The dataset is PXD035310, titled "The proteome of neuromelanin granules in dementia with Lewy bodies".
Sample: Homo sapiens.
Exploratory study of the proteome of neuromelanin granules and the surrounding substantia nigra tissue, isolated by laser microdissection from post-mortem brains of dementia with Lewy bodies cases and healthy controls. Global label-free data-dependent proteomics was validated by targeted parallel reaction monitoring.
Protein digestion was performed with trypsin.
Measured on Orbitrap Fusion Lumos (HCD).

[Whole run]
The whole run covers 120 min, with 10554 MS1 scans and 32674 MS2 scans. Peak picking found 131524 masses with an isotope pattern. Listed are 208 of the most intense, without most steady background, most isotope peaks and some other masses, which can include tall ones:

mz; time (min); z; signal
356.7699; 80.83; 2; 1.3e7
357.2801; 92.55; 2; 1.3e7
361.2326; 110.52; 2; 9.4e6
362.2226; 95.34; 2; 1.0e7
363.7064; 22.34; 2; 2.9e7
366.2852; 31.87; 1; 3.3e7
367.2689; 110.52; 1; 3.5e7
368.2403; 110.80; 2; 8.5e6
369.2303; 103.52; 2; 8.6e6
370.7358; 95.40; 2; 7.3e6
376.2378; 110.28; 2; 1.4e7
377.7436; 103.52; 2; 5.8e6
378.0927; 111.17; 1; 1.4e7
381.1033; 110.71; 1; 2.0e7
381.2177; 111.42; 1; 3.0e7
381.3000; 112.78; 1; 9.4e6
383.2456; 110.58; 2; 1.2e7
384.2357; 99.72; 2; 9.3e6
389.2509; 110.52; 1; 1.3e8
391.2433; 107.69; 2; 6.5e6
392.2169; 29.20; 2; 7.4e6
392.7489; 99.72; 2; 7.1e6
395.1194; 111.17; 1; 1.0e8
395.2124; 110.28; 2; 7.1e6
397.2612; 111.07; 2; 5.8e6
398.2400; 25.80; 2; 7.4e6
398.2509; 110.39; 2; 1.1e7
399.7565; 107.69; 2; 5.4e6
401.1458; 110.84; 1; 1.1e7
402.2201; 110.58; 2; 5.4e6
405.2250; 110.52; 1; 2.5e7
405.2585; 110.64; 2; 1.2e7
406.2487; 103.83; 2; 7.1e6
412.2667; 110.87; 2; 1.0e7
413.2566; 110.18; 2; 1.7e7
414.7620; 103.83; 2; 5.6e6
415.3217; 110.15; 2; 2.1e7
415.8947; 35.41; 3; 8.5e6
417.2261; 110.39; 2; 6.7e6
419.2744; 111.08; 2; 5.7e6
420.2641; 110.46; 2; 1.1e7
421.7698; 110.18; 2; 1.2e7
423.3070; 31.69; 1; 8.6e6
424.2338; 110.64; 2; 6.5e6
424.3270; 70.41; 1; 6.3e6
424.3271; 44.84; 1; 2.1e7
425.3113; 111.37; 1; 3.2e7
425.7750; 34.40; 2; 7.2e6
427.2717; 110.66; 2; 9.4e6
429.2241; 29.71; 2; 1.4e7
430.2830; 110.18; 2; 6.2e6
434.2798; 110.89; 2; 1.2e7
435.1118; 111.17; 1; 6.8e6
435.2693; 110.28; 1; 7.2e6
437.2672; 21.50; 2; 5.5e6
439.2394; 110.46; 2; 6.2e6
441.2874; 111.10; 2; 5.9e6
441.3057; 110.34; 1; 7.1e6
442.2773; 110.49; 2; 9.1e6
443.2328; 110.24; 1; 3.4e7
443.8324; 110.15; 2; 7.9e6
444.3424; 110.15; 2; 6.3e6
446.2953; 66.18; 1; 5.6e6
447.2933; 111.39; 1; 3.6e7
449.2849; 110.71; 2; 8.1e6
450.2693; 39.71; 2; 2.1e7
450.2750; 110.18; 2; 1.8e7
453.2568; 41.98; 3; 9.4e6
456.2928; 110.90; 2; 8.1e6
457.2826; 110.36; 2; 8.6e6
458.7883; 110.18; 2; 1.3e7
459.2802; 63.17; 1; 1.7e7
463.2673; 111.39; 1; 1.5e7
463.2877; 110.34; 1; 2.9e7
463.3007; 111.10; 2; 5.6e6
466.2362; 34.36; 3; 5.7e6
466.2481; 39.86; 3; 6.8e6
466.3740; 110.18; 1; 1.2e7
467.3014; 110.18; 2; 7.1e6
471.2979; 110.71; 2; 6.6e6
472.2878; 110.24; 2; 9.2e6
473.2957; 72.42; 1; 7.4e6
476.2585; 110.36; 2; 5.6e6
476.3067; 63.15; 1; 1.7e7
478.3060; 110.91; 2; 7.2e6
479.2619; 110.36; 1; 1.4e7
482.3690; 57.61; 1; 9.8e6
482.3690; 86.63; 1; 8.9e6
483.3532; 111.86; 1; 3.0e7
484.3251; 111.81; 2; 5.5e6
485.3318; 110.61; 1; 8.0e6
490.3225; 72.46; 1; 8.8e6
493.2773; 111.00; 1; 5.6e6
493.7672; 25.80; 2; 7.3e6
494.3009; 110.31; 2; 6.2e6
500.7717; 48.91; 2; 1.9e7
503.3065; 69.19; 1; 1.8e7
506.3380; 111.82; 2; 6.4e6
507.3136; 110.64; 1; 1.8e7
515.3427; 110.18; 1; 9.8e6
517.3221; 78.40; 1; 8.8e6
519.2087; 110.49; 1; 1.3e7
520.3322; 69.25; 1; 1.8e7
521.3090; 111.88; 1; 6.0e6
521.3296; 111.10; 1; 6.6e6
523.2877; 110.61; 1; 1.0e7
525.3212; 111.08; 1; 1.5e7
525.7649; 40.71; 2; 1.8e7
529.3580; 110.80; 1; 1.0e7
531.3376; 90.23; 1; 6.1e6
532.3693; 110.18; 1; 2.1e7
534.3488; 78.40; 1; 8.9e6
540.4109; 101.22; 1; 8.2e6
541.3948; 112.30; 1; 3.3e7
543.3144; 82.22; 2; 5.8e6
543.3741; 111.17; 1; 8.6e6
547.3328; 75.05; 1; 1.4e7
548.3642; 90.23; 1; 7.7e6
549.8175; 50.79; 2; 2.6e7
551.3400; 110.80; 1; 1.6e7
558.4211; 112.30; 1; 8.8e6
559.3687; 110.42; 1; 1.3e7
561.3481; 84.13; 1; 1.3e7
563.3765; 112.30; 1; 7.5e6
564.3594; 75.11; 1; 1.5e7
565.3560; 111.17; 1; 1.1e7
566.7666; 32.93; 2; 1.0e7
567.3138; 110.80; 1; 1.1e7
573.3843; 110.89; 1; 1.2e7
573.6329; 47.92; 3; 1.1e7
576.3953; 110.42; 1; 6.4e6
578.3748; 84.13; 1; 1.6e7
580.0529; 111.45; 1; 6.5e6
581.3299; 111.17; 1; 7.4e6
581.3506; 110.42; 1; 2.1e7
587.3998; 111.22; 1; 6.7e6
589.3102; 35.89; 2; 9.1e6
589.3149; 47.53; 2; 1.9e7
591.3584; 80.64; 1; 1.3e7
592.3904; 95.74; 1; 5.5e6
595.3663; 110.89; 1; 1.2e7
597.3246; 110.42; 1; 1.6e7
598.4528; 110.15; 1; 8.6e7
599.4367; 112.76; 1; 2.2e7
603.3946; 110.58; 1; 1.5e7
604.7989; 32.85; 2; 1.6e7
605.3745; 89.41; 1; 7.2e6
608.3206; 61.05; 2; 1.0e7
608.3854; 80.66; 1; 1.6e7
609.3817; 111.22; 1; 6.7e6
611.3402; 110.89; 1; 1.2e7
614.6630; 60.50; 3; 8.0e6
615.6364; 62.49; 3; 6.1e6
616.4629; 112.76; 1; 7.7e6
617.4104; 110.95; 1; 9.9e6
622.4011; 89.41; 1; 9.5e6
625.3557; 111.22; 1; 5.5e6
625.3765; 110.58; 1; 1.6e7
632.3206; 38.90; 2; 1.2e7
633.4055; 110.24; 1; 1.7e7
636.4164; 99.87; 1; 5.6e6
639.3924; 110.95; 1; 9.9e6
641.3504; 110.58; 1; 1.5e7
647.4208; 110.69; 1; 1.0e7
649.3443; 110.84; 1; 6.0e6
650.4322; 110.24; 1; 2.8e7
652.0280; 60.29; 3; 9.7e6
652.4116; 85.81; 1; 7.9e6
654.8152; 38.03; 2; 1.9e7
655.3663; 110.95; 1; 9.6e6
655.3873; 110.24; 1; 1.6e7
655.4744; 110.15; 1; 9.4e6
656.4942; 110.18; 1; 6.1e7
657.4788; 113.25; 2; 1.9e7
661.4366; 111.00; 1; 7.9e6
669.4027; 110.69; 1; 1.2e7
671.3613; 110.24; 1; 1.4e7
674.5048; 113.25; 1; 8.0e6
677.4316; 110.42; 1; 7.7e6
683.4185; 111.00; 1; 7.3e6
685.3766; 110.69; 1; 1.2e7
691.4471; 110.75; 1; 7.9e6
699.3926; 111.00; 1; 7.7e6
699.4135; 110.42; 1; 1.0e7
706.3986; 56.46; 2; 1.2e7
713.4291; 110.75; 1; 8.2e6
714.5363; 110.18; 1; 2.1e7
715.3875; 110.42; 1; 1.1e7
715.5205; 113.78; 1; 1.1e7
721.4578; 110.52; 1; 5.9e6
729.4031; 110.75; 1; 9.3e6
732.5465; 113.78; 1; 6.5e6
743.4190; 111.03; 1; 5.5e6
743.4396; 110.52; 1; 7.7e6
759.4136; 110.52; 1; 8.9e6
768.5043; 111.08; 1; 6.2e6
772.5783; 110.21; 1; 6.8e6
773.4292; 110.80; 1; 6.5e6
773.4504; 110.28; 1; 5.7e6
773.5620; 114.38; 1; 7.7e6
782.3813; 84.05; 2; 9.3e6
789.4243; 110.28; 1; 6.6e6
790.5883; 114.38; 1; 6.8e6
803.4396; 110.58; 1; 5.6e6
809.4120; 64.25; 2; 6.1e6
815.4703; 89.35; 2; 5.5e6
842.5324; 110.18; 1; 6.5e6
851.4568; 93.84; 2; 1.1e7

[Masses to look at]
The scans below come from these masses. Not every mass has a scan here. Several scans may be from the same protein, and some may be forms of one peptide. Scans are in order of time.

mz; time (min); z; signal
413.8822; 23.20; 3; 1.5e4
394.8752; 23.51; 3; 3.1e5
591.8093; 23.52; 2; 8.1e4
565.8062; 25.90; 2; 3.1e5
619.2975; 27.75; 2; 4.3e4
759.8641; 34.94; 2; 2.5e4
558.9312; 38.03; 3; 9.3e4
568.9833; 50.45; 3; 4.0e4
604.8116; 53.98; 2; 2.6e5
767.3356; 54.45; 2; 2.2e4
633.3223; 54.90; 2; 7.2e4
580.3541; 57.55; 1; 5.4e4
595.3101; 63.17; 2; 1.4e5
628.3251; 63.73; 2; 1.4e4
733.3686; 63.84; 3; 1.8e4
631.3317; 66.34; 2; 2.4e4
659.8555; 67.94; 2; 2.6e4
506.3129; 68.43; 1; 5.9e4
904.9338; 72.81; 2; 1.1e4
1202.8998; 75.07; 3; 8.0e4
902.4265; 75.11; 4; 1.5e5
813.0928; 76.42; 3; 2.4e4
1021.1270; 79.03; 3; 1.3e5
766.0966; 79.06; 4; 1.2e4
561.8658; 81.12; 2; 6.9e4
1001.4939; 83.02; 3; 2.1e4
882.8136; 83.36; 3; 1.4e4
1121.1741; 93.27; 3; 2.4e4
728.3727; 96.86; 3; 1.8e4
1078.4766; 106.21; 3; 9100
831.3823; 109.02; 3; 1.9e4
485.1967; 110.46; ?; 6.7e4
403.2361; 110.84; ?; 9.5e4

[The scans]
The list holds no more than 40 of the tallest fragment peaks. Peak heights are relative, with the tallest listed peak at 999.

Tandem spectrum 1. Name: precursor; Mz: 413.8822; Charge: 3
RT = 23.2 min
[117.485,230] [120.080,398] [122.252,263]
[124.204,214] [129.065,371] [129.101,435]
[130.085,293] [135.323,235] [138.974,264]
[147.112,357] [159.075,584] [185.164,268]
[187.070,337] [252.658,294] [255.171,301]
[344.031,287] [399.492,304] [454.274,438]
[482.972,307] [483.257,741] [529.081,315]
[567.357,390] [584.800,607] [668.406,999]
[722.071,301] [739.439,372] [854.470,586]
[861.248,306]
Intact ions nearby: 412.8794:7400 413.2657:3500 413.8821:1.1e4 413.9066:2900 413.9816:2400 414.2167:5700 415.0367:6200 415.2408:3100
First choice: AGEQDATIH[Carbamidomethyl]LK 75%
Source protein: Neural cell adhesion molecule 1 (NCAM1, P13591), if the peptide is right
Fragment assignments: b2+ (129.065), y1-H2O+ (129.101), y1-NH3+ (130.085), y1+ (147.112), GE-CO internal (159.075), GE internal (187.070), y3+ (454.274), y8-NH3++ (483.257), y4+ (567.357), y10++ (584.800), y5+ (668.406), y6+ (739.439), y7+ (854.470)

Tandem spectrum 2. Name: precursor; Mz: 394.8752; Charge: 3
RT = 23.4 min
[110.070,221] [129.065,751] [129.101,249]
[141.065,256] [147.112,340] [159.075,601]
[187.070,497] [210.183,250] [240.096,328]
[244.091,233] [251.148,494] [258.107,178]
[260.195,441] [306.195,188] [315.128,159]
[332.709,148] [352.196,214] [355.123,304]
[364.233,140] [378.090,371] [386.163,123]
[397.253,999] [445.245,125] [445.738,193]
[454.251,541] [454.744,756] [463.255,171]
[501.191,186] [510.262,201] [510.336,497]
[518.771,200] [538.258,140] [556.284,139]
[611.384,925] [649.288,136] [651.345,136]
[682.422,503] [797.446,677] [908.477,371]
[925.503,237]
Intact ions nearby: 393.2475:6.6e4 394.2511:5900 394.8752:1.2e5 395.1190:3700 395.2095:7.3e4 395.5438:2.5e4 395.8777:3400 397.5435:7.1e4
First choice: AGEQDATIHLK 99%
Source protein: Neural cell adhesion molecule 1 (NCAM1, P13591)
Fragment assignments: imm(H) (110.070), b2+ (129.065), y1-H2O+ (129.101), y1+ (147.112), GE-CO internal (159.075), GE internal (187.070), b3-H2O+ (240.096), QD internal (244.091), IH internal (251.148), b3+ (258.107), y2+ (260.195), y5++ (306.195), GEQ internal (315.128), y6-H2O++ (332.709), TIH internal (352.196), IHL internal (364.233), b4+ (386.163), y3+ (397.253), y8-H2O++ (454.251), y8-NH3++ (454.744), y8++ (463.255), b5+ (501.191), y4+ (510.336), y9-H2O++ (518.771), y10++ (556.284), y5+ (611.384), y6+ (682.422), y7+ (797.446), y8-NH3+ (908.477), y8+ (925.503)

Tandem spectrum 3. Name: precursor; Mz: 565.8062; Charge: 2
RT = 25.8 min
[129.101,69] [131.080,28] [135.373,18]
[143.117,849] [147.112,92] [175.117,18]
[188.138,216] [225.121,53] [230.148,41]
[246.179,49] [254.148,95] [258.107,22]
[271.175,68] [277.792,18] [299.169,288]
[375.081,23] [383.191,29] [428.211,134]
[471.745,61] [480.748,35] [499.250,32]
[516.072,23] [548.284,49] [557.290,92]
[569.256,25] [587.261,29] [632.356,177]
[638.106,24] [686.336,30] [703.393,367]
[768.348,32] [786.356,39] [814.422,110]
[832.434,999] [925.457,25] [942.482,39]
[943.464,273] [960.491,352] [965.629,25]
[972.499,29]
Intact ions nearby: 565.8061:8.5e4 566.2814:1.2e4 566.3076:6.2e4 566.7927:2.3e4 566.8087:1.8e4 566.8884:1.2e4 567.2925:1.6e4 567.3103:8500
First choice: [Carbamidomethyl]-IQEAGTEVVK 85%
Source protein: Malate dehydrogenase, mitochondrial (MDH2, P40926)
Fragment assignments: y1-H2O+ (129.101), a1+ (143.117), y1+ (147.112), y2+ (246.179), QE internal (258.107), a2+ (271.175), b2+ (299.169), b3+ (428.211), y9-H2O++ (471.745), y9++ (480.748), b4+ (499.250), parent-NH3++ (557.290), y6+ (632.356), y7+ (703.393), b7-H2O+ (768.348), b7+ (786.356), y8-H2O+ (814.422), y8+ (832.434), y9-H2O+ (942.482), y9-NH3+ (943.464), y9+ (960.491)

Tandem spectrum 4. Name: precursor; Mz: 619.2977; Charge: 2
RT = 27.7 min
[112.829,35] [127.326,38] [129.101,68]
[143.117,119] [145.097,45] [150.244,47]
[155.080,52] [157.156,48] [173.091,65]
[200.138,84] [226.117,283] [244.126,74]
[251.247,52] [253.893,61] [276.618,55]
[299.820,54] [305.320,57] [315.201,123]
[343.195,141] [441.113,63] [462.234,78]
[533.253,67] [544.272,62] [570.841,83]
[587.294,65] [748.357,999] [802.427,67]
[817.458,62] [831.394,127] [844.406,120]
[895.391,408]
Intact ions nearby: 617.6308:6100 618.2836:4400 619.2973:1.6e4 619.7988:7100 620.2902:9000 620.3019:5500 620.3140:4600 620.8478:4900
First choice: ATAVM[Oxidation]PD[Carbamidomethyl]GQFK 65%
Source protein: Peroxiredoxin-1 (PRDX1, Q06830), if the peptide is right
Fragment assignments: y1-H2O+ (129.101), a2+ (145.097), b2-H2O+ (155.080), b2+ (173.091), b3-H2O+ (226.117), b3+ (244.126), a4+ (315.201), b4+ (343.195), y4-NH3+ (462.234), y9++ (533.253), parent-CH4SO++ (587.294), y6+ (748.357), y7-CH4SO+ (831.394), y7+ (895.391)

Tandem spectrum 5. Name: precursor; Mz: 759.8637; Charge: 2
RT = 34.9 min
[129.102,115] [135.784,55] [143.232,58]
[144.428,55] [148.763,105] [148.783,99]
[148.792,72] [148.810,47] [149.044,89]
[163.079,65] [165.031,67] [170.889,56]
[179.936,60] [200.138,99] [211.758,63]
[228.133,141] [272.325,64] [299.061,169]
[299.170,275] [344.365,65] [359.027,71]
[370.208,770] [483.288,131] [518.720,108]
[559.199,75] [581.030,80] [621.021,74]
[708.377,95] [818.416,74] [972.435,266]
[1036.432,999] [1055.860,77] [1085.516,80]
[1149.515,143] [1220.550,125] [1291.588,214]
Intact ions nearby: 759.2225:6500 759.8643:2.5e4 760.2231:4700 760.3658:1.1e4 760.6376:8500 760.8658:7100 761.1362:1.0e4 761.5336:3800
First choice: [Carbamidomethyl]-VAAALPGM[Oxidation]ESTQDR 20% or [Carbamidomethyl]-VAAALP[Oxidation]GMESTQDR 15%
Source protein: Ras-related protein Rab-6A (RAB6A, P20340), if the peptide is right
Fragment assignments (top candidate): a1+ (129.102), a2+ (200.138), b2+ (228.133), b3+ (299.170), b4+ (370.208), b5+ (483.288), y9++ (518.720), y9-CH4SO+ (972.435), y9+ (1036.432), y10-CH4SO+ (1085.516), y10+ (1149.515), y11+ (1220.550), y12+ (1291.588)

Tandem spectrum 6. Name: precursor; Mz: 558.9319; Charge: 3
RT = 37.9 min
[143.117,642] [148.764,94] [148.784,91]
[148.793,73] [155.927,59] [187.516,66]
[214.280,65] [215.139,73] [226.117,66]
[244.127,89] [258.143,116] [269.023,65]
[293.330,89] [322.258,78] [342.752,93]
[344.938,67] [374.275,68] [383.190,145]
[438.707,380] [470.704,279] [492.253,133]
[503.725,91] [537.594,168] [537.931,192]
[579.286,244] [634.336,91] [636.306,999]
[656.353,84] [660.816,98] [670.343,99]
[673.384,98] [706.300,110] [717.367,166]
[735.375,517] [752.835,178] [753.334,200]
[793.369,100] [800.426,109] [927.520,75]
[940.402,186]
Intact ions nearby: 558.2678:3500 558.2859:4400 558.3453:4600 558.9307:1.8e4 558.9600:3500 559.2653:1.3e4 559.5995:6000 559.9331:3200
First choice: [Carbamidomethyl]-IDKTDYM[Oxidation]VGSYGPR 80%
Source protein: Rho GDP-dissociation inhibitor 1 (ARHGDIA, P52565), if the peptide is right
Fragment assignments: a1+ (143.117), DK internal (244.127), b4++ (258.143), b7++ (470.704), y4+ (492.253), parent-CH4SO+++ (537.594), parent-CH4SO+++ iso1 (537.931), y5+ (579.286), y6+ (636.306), y7-H2O+ (717.367), y7+ (735.375), y13++ (752.835), y13++ iso1 (753.334), b6+ (793.369), b7+ (940.402)

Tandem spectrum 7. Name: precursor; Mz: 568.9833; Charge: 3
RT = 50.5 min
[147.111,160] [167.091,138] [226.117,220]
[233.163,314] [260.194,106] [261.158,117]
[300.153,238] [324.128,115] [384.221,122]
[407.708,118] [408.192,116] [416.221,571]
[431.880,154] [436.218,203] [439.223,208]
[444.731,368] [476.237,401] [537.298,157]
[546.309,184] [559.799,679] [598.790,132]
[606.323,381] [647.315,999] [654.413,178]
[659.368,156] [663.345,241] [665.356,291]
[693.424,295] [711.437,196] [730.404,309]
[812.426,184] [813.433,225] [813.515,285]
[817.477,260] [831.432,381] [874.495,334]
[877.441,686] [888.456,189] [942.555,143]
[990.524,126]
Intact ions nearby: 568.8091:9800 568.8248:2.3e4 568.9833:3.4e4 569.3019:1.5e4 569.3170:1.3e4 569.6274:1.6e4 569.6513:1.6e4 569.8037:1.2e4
First choice: [Carbamidomethyl]-KLTPITYPQGLAM[Oxidation]AK 20% or K[Carbamidomethyl]LTPITYPQGLAM[Oxidation]AK 10%
Source protein: Ras-related C3 botulinum toxin substrate 1 (RAC1, P63000), if the peptide is right
Fragment assignments (top candidate): y1+ (147.111), y8-CH4SO++ (384.221), y8-NH3++ (407.708), y8++ (416.221), y4+ (436.218), y6+ (606.323), b6-H2O+ (693.424), b6+ (711.437), y8+ (831.432), b7+ (874.495)

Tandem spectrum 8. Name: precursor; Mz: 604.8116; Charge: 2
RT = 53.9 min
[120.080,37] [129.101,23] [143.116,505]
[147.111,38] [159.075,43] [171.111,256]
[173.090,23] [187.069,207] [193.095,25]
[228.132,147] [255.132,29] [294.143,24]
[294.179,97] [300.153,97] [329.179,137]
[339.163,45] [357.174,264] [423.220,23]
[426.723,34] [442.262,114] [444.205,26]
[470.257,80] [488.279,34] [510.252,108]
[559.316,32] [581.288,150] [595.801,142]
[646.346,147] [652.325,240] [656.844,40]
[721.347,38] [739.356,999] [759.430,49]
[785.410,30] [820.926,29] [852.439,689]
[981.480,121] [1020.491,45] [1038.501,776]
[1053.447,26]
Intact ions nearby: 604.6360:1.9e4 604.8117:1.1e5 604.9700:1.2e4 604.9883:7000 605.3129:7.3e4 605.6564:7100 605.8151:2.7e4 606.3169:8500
First choice: GLGEISAASEFK 99%
Source protein: Neural cell adhesion molecule 1 (NCAM1, P13591)
Fragment assignments: imm(F) (120.080), y1-H2O+ (129.101), a2+ (143.116), y1+ (147.111), SA internal (159.075), b2+ (171.111), GE internal (187.069), b3+ (228.132), y2+ (294.179), LGE internal (300.153), a4+ (329.179), b4-H2O+ (339.163), b4+ (357.174), y3+ (423.220), y8++ (426.723), a5+ (442.262), b5+ (470.257), y4+ (510.252), y5+ (581.288), parent-H2O++ (595.801), y6+ (652.325), y7-H2O+ (721.347), y7+ (739.356), y8+ (852.439), y9+ (981.480), y10-H2O+ (1020.491), y10+ (1038.501)

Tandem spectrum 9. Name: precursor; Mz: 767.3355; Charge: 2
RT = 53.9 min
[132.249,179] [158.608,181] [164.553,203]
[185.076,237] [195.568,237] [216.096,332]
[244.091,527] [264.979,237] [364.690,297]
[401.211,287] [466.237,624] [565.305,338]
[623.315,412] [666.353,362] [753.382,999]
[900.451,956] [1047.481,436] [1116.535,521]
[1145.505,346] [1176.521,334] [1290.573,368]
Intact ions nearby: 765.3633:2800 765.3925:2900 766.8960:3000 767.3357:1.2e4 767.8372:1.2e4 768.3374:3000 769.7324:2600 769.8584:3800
First choice: NENEM[Oxidation]FSTVFSGR 99%
Source protein: V-type proton ATPase 116 kDa subunit a 1 (ATP6V0A1, Q93050)
Fragment assignments: a2+ (216.096), b2+ (244.091), y4+ (466.237), y5+ (565.305), y6+ (666.353), y7+ (753.382), y8+ (900.451), y9+ (1047.481), y10+ (1176.521), y11+ (1290.573)

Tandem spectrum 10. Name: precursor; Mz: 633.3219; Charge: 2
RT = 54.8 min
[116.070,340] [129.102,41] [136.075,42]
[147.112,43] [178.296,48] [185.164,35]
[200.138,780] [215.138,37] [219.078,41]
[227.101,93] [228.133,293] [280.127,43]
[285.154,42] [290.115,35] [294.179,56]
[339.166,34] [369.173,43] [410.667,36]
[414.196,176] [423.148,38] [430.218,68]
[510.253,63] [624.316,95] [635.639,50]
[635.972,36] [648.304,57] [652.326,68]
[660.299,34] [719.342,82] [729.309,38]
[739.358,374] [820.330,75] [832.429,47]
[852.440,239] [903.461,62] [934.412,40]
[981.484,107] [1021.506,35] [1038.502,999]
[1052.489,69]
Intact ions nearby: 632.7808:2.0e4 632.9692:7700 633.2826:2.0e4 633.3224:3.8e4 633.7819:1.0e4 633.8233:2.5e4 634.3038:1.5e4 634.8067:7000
Relative to scan 8, the neutral mass is about 57.02 Da heavier. Recurring here: that scan's y1+, y2+, y4+, y6+, y7+, y8+, y9+ and y10+. Shifted by that mass: scan 8's b2+ to 228.133, b3+ to 285.154, b4+ to 414.196.
First choice: [Carbamidomethyl]-GLGEISAASEFK 70%
Source protein: Neural cell adhesion molecule 1 (NCAM1, P13591), if the peptide is right
Fragment assignments: y1-H2O+ (129.102), y1+ (147.112), a2+ (200.138), b2+ (228.133), b3+ (285.154), y2+ (294.179), b4+ (414.196), y4+ (510.253), parent-H2O++ (624.316), y6+ (652.326), y7+ (739.358), y8+ (852.440), y9+ (981.484), y10+ (1038.502)

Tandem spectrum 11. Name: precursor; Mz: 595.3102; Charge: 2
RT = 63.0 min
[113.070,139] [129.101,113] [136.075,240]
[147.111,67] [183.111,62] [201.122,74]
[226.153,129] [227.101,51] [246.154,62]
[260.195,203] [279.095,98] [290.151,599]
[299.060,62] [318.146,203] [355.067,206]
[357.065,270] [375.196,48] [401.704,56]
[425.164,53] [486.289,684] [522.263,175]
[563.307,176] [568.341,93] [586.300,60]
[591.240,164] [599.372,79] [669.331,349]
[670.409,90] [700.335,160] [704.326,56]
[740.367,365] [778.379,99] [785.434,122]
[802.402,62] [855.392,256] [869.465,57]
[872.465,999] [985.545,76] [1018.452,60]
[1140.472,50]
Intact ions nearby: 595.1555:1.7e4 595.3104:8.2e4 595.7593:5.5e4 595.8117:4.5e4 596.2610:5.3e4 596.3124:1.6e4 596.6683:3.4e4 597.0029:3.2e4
First choice: [Carbamidomethyl]-M[Oxidation]ISDAIPELK 90%
Source protein: Malate dehydrogenase, mitochondrial (MDH2, P40926)
Fragment assignments: y1-H2O+ (129.101), y1+ (147.111), IS-H2O internal (183.111), IS internal (201.122), PE internal (227.101), y2+ (260.195), a2+ (290.151), b2+ (318.146), y4+ (486.289), parent-CH4SO++ (563.307), parent-H2O++ (586.300), b5+ (591.240), y5+ (599.372), y6+ (670.409), b6+ (704.326), y7+ (785.434), y8+ (872.465), y9+ (985.545)

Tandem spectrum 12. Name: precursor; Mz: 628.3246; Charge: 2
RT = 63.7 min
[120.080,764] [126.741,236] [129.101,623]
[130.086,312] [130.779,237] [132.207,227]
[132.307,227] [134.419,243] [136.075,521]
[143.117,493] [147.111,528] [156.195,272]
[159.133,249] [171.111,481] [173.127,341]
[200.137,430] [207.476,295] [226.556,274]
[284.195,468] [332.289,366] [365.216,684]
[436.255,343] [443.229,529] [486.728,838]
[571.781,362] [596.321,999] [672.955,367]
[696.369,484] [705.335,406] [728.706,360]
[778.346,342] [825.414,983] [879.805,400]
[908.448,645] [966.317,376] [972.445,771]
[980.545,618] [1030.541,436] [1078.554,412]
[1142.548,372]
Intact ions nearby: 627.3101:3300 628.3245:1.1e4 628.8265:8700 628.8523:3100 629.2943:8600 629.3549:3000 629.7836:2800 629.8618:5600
First choice: LGLM[Oxidation]EM[Oxidation]IAFAK 99%
Source protein: Glycerol-3-phosphate dehydrogenase [NAD(+)], cytoplasmic (GPD1, P21695)
Fragment assignments: imm(F) (120.080), y1-H2O+ (129.101), y1-NH3+ (130.086), a2+ (143.117), y1+ (147.111), b2+ (171.111), y2-H2O+ (200.137), b3+ (284.195), y3+ (365.216), y4+ (436.255), y8++ (486.728), y10++ (571.781), parent-CH4SO++ (596.321), y6+ (696.369), y7+ (825.414), y8-CH4SO+ (908.448), y8+ (972.445), y10-CH4SO+ (1078.554), y10+ (1142.548)

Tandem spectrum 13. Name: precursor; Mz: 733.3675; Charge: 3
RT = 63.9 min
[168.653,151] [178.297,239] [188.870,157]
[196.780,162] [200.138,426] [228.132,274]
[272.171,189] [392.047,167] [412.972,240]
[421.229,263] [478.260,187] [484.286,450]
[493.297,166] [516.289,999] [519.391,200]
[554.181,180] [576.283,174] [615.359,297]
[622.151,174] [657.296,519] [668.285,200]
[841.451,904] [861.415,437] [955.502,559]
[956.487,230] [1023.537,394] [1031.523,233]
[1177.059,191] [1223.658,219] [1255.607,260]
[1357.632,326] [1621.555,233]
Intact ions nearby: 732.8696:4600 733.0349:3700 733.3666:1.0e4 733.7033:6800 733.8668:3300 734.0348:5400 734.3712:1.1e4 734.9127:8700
First choice: [Carbamidomethyl]-KANIPIM[Oxidation]DTGENPEVPFPR 25% or K[Carbamidomethyl]ANIPIM[Oxidation]DTGENPEVPFPR 5%
Source protein: V-type proton ATPase 116 kDa subunit a 1 (ATP6V0A1, Q93050), if the peptide is right
Fragment assignments (top candidate): NI-CO internal (200.138), NI internal (228.132), y2+ (272.171), b7++ (421.229), y8++ (478.260), b4+ (484.286), y4+ (516.289), y5+ (615.359), b7+ (841.451), y8+ (955.502), b8+ (956.487), b12+ (1357.632)

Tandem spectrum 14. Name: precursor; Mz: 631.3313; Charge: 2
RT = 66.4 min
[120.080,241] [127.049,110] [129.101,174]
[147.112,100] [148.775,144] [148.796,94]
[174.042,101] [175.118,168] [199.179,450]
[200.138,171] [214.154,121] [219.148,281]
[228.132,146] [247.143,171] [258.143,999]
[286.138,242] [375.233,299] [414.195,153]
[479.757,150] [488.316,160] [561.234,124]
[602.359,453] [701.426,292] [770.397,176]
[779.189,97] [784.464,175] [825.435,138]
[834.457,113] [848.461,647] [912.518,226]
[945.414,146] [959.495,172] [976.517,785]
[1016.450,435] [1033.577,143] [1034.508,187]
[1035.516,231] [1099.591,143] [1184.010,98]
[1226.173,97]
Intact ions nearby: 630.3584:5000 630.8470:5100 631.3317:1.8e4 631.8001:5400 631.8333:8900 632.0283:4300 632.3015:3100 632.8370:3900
First choice: [Carbamidomethyl]-DLQM[Oxidation]VNISLR 65% or D[Carbamidomethyl]LQM[Oxidation]VNISLR 5%
Source protein: Prohibitin-2 (PHB2, Q99623), if the peptide is right
Fragment assignments (top candidate): y1+ (175.118), NI-CO internal (200.138), NI internal (228.132), a2+ (258.143), b2+ (286.138), y3+ (375.233), b3+ (414.195), y8-H2O++ (479.757), y4+ (488.316), b4+ (561.234), y5+ (602.359), y6+ (701.426), y7-CH4SO+ (784.464), y7+ (848.461), y8-CH4SO+ (912.518), y8-NH3+ (959.495), y8+ (976.517)

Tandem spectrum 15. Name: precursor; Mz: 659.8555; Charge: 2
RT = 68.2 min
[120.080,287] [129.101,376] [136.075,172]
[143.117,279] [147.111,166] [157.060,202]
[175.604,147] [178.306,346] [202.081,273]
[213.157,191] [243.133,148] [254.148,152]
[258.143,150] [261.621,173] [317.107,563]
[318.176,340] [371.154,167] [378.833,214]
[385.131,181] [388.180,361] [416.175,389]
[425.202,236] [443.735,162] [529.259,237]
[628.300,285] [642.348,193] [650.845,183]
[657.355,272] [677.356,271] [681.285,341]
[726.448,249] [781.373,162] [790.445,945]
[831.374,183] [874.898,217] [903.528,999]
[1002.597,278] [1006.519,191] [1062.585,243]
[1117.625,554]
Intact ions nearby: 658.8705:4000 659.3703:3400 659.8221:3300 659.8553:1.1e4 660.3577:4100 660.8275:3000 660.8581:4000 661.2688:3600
First choice: [Carbamidomethyl]-GSDVIIM[Oxidation]LVGNK 75%
Source protein: Ras-related protein Rab-6A (RAB6A, P20340) (or a close relative), if the peptide is right
Fragment assignments: y1-H2O+ (129.101), y1+ (147.111), b2+ (202.081), VI internal (213.157), b3+ (317.107), y3+ (318.176), a4+ (388.180), b4+ (416.175), b5+ (529.259), b6+ (642.348), parent-H2O++ (650.845), y6+ (677.356), y7-CH4SO+ (726.448), y7+ (790.445), y8+ (903.528), y9+ (1002.597), y10+ (1117.625)

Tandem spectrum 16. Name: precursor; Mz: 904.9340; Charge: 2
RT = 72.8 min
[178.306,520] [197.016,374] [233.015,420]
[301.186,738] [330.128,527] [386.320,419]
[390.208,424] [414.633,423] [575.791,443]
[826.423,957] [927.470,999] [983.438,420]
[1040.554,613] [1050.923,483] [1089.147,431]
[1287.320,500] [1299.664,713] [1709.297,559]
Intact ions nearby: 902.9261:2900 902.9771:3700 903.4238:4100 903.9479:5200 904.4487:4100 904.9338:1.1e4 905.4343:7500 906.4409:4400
First choice: AEEYEFLTPVEEAPK[Carbamidomethyl] 25%
Source protein: Rho GDP-dissociation inhibitor 1 (ARHGDIA, P52565), if the peptide is right
Fragment assignments: y2+ (301.186), b3+ (330.128), y7+ (826.423), y8+ (927.470), b8+ (983.438), y9+ (1040.554)

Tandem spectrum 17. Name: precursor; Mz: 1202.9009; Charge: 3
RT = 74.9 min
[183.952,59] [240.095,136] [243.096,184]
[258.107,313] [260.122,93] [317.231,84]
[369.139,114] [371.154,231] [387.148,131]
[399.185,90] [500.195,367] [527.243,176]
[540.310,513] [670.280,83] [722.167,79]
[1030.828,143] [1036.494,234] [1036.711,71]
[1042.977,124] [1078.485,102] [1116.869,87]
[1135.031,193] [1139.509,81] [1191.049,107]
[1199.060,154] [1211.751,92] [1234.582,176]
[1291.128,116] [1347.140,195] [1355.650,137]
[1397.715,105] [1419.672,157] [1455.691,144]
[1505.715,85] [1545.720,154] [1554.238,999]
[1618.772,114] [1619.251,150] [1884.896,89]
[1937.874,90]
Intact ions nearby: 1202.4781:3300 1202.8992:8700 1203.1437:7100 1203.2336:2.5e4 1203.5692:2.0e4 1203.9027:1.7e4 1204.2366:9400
First choice: [Acetyl]-AEQEPTAEQLAQIAAENEEDEHSVNYKPPAQK 90%
Source protein: Rho GDP-dissociation inhibitor 1 (ARHGDIA, P52565)
Fragment assignments: EQ-H2O internal (240.095), b2+ (243.096), EQ internal (258.107), EQE-H2O internal (369.139), b3+ (371.154), EQE internal (387.148), EPTA internal (399.185), b4+ (500.195), PTAEQ internal (527.243), y5+ (540.310), y18++ (1042.977), y19++ (1078.485), y20++ (1135.031), b10+ (1139.509), y21++ (1199.060), y22++ (1234.582), y23++ (1291.128), y12+ (1397.715), y25++ (1419.672), y27++ (1505.715), y28-NH3++ (1545.720), y28++ (1554.238), y29++ (1618.772)

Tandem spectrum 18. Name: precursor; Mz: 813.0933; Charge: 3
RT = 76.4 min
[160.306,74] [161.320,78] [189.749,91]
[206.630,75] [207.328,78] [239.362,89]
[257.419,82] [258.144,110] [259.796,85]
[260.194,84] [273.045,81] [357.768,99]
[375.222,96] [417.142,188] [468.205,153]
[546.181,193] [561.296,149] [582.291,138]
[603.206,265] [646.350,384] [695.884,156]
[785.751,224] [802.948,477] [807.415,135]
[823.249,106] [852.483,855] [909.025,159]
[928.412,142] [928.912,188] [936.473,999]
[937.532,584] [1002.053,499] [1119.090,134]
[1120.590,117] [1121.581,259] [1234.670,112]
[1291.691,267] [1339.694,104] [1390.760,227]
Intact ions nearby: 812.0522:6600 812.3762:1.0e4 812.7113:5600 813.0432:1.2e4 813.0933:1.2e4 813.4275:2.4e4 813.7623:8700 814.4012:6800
First choice: EASM[Oxidation]EGIVTIVGLK[Carbamidomethyl]PETTYAVR 90%
Source protein: Neural cell adhesion molecule 1 (NCAM1, P13591)
Fragment assignments: b4-H2O+ (417.142), b5-H2O+ (546.181), y9++ (561.296), b6-H2O+ (603.206), y11++ (646.350), y12++ (695.884), y14++ (802.948), parent-NH3+++ (807.415), y15++ (852.483), y16++ (909.025), y8+ (936.473), y17++ (937.532), y18++ (1002.053), y20++ (1119.090), y9+ (1121.581), y10+ (1234.670), y11+ (1291.691), y12+ (1390.760)

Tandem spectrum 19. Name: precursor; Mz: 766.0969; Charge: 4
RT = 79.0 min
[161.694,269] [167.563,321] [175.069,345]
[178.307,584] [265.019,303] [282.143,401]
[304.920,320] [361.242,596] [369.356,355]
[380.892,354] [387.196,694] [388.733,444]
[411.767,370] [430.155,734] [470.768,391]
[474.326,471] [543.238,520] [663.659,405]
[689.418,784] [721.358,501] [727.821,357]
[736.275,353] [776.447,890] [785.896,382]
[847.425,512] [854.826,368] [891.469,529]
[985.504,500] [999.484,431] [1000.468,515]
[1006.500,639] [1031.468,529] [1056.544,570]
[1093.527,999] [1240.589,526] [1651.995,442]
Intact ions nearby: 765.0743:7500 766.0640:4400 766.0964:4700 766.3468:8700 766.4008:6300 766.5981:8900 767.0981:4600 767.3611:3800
First choice: DGEQIEQEEDDEKYIFSDDSSQLTIK 90%
Source protein: Neural cell adhesion molecule 1 (NCAM1, P13591)
Fragment assignments: SS internal (175.069), y3+ (361.242), y7++ (388.733), b4+ (430.155), y4+ (474.326), b5+ (543.238), y6+ (689.418), y7+ (776.447), b14++ (854.826), y8+ (891.469), y9+ (1006.500), y10+ (1093.527), y11+ (1240.589)

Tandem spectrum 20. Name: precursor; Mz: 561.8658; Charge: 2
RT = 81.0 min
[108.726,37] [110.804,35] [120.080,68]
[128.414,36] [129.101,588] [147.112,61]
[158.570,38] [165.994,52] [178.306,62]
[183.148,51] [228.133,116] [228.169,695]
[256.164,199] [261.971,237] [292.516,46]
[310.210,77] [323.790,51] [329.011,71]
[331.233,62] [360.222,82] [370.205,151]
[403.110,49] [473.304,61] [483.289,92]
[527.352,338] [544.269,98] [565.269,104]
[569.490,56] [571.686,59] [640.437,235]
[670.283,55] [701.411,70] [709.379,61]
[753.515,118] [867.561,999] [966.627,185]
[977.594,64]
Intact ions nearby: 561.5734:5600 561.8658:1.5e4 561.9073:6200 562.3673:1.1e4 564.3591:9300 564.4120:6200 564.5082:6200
First choice: [Carbamidomethyl]-VVNIIPVIAK 80%
Source protein: Neuronal-specific septin-3 (SEPTIN3, Q9UH03), if the peptide is right
Fragment assignments: a1+ (129.101), y1+ (147.112), NI internal (228.133), a2+ (228.169), b2+ (256.164), IPV internal (310.210), y3+ (331.233), b3+ (370.205), b4+ (483.289), y5+ (527.352), y6+ (640.437), y7+ (753.515), y8+ (867.561), y9+ (966.627)

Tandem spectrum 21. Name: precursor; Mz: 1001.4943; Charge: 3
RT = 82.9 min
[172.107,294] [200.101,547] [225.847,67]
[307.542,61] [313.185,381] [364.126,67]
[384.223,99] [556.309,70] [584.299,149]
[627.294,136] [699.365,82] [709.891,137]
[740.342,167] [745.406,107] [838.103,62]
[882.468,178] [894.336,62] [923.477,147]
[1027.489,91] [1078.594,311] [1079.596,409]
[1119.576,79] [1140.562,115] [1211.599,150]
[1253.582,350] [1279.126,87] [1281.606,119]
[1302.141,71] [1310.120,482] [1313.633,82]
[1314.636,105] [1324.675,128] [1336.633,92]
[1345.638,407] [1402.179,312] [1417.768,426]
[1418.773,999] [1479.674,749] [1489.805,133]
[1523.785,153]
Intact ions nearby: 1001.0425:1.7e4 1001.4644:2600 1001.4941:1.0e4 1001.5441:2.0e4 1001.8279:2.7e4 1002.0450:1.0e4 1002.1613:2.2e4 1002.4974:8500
First choice: [Carbamidomethyl]-AALAGGTTM[Oxidation]IIDHVVPEPESSLTEAYEK 35%
Source protein: Dihydropyrimidinase-related protein 3 (DPYSL3, Q14195), if the peptide is right
Fragment assignments: a2+ (172.107), b2+ (200.101), b3+ (313.185), b4+ (384.223), y11++ (627.294), y6+ (740.342), y9+ (1027.489), y11+ (1253.582), y23++ (1281.606), y24++ (1310.120), y25-CH4SO++ (1313.633), y25-H2O++ (1336.633), y25++ (1345.638), y26++ (1402.179), y13+ (1479.674), b15+ (1523.785)

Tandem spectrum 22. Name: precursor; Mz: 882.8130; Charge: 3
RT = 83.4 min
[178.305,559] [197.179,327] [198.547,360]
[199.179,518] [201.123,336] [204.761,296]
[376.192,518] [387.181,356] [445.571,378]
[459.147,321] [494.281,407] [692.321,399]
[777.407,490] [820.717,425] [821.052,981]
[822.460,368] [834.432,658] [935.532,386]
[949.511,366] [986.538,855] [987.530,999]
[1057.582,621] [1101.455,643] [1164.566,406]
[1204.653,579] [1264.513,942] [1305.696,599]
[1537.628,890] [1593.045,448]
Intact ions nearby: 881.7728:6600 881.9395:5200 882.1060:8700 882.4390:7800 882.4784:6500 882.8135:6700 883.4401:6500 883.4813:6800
First choice: no peptide assigned

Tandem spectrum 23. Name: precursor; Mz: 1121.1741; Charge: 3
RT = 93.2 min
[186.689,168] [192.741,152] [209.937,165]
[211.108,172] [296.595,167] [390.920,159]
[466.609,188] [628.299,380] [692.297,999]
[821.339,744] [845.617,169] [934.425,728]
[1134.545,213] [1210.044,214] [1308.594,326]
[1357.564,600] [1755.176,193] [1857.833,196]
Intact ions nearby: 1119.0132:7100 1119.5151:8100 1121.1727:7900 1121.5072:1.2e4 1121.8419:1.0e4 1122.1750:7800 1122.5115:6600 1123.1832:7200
First choice: KTQQFFDEM[Oxidation]ADPDLLEESSSLLEPSEM[Oxidation]GR 60%
Source protein: V-type proton ATPase 116 kDa subunit a 1 (ATP6V0A1, Q93050), if the peptide is right
Fragment assignments: y6-CH4SO+ (628.299), y6+ (692.297), y7+ (821.339), y8+ (934.425), y10+ (1134.545), y12+ (1308.594), b11+ (1357.564)

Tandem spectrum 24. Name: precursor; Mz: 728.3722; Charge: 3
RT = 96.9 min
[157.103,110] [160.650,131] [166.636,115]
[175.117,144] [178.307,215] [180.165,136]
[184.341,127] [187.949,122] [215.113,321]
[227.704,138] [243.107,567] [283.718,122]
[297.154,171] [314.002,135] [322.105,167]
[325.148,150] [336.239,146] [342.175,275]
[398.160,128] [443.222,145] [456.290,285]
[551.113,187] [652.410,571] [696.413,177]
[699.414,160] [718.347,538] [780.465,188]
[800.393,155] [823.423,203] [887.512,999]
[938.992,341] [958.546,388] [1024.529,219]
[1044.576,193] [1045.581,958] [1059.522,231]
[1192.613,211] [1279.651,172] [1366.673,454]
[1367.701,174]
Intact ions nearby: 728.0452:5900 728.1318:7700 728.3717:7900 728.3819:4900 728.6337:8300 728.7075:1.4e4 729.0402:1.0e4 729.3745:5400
First choice: [Carbamidomethyl]-NAVTQFVSSM[Oxidation]SASADVLALAK 65%
Source protein: Cytochrome b-c1 complex subunit Rieske, mitochondrial (UQCRFS1, P47985) (or a close relative), if the peptide is right
Fragment assignments: a2+ (215.113), b2+ (243.107), SSM[Oxidation] internal (322.105), b3-NH3+ (325.148), b3+ (342.175), b4+ (443.222), b6+ (718.347), b7-NH3+ (800.393), y9+ (887.512), y10+ (958.546), y11+ (1045.581), y12+ (1192.613), y13+ (1279.651), y14+ (1366.673)

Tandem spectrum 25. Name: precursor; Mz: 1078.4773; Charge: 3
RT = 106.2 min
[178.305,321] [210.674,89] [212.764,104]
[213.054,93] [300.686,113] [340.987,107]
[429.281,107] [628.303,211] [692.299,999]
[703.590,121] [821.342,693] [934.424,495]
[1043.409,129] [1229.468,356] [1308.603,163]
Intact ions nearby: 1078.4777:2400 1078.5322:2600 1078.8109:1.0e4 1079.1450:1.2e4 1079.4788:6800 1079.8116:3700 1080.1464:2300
First choice: TQQFFDEM[Oxidation]ADPDLLEESSSLLEPSEM[Oxidation]GR 60%
Source protein: V-type proton ATPase 116 kDa subunit a 1 (ATP6V0A1, Q93050), if the peptide is right
Fragment assignments: y6-CH4SO+ (628.303), y6+ (692.299), y7+ (821.342), y8+ (934.424), b8+ (1043.409), b10+ (1229.468), y12+ (1308.603)

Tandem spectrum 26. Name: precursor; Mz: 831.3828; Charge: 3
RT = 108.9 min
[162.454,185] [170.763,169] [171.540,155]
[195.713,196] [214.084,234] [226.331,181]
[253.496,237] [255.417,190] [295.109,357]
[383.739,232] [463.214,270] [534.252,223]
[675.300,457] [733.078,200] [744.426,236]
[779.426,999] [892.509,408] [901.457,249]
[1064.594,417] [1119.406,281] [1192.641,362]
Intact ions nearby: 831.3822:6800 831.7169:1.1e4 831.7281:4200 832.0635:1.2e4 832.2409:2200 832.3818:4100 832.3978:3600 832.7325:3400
First choice: FM[Oxidation]YDSFDNTYQATIGIDFLSK 90%
Source protein: Ras-related protein Rab-6A (RAB6A, P20340) (or a close relative)
Fragment assignments: b2+ (295.109), DFLS internal (463.214), y7+ (779.426), y8+ (892.509), y10+ (1064.594), b9-H2O+ (1119.406), y11+ (1192.641)

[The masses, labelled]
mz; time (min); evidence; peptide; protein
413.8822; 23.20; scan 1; AGEQDATIH[Carbamidomethyl]LK (uncertain); NCAM1, if the peptide is right
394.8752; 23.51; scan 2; AGEQDATIHLK; NCAM1
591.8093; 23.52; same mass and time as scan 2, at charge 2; AGEQDATIHLK; NCAM1
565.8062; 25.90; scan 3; [Carbamidomethyl]-IQEAGTEVVK; MDH2
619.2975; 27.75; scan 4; ATAVM[Oxidation]PD[Carbamidomethyl]GQFK (uncertain); PRDX1, if the peptide is right
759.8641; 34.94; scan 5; [Carbamidomethyl]-VAAALPGM[Oxidation]ESTQDR (only a guess); RAB6A, if the peptide is right
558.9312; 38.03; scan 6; [Carbamidomethyl]-IDKTDYM[Oxidation]VGSYGPR (uncertain); ARHGDIA, if the peptide is right
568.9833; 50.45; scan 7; [Carbamidomethyl]-KLTPITYPQGLAM[Oxidation]AK (only a guess); RAC1, if the peptide is right
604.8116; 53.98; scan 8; GLGEISAASEFK; NCAM1
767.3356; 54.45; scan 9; NENEM[Oxidation]FSTVFSGR; ATP6V0A1
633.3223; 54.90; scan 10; [Carbamidomethyl]-GLGEISAASEFK (uncertain); NCAM1, if the peptide is right
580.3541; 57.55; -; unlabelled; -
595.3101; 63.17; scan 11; [Carbamidomethyl]-M[Oxidation]ISDAIPELK; MDH2
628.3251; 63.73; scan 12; LGLM[Oxidation]EM[Oxidation]IAFAK; GPD1
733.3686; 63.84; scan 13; [Carbamidomethyl]-KANIPIM[Oxidation]DTGENPEVPFPR (only a guess); ATP6V0A1, if the peptide is right
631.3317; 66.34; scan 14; [Carbamidomethyl]-DLQM[Oxidation]VNISLR (uncertain); PHB2, if the peptide is right
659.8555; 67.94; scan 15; [Carbamidomethyl]-GSDVIIM[Oxidation]LVGNK (uncertain); RAB6A (or a close relative), if the peptide is right
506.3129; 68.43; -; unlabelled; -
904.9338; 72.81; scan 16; AEEYEFLTPVEEAPK[Carbamidomethyl] (only a guess); ARHGDIA, if the peptide is right
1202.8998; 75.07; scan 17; [Acetyl]-AEQEPTAEQLAQIAAENEEDEHSVNYKPPAQK; ARHGDIA
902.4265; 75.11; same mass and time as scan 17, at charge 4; [Acetyl]-AEQEPTAEQLAQIAAENEEDEHSVNYKPPAQK; ARHGDIA
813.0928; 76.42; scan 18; EASM[Oxidation]EGIVTIVGLK[Carbamidomethyl]PETTYAVR; NCAM1
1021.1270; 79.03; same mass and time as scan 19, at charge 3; DGEQIEQEEDDEKYIFSDDSSQLTIK; NCAM1
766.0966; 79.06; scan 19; DGEQIEQEEDDEKYIFSDDSSQLTIK; NCAM1
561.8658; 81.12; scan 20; [Carbamidomethyl]-VVNIIPVIAK (uncertain); SEPTIN3, if the peptide is right
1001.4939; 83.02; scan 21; [Carbamidomethyl]-AALAGGTTM[Oxidation]IIDHVVPEPESSLTEAYEK (only a guess); DPYSL3, if the peptide is right
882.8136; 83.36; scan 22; unlabelled; -
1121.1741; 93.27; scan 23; KTQQFFDEM[Oxidation]ADPDLLEESSSLLEPSEM[Oxidation]GR (uncertain); ATP6V0A1, if the peptide is right
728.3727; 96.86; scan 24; [Carbamidomethyl]-NAVTQFVSSM[Oxidation]SASADVLALAK (uncertain); UQCRFS1 (or a close relative), if the peptide is right
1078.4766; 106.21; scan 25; TQQFFDEM[Oxidation]ADPDLLEESSSLLEPSEM[Oxidation]GR (uncertain); ATP6V0A1, if the peptide is right
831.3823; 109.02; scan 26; FM[Oxidation]YDSFDNTYQATIGIDFLSK; RAB6A (or a close relative)
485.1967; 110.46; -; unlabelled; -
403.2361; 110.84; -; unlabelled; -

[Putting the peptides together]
- Scans 2, 8, 18 and 19: 4 peptides of Neural cell adhesion molecule 1 (NCAM1, P13591). These scans cover residues 250-275, 293-303, 564-585 and 593-604 of its 858 residues. Scans 1 and 10 may belong here too.
- Scans 3 and 11: 2 peptides of Malate dehydrogenase, mitochondrial (MDH2, P40926). These scans cover residues 230-239 and 315-324 of its 338 residues.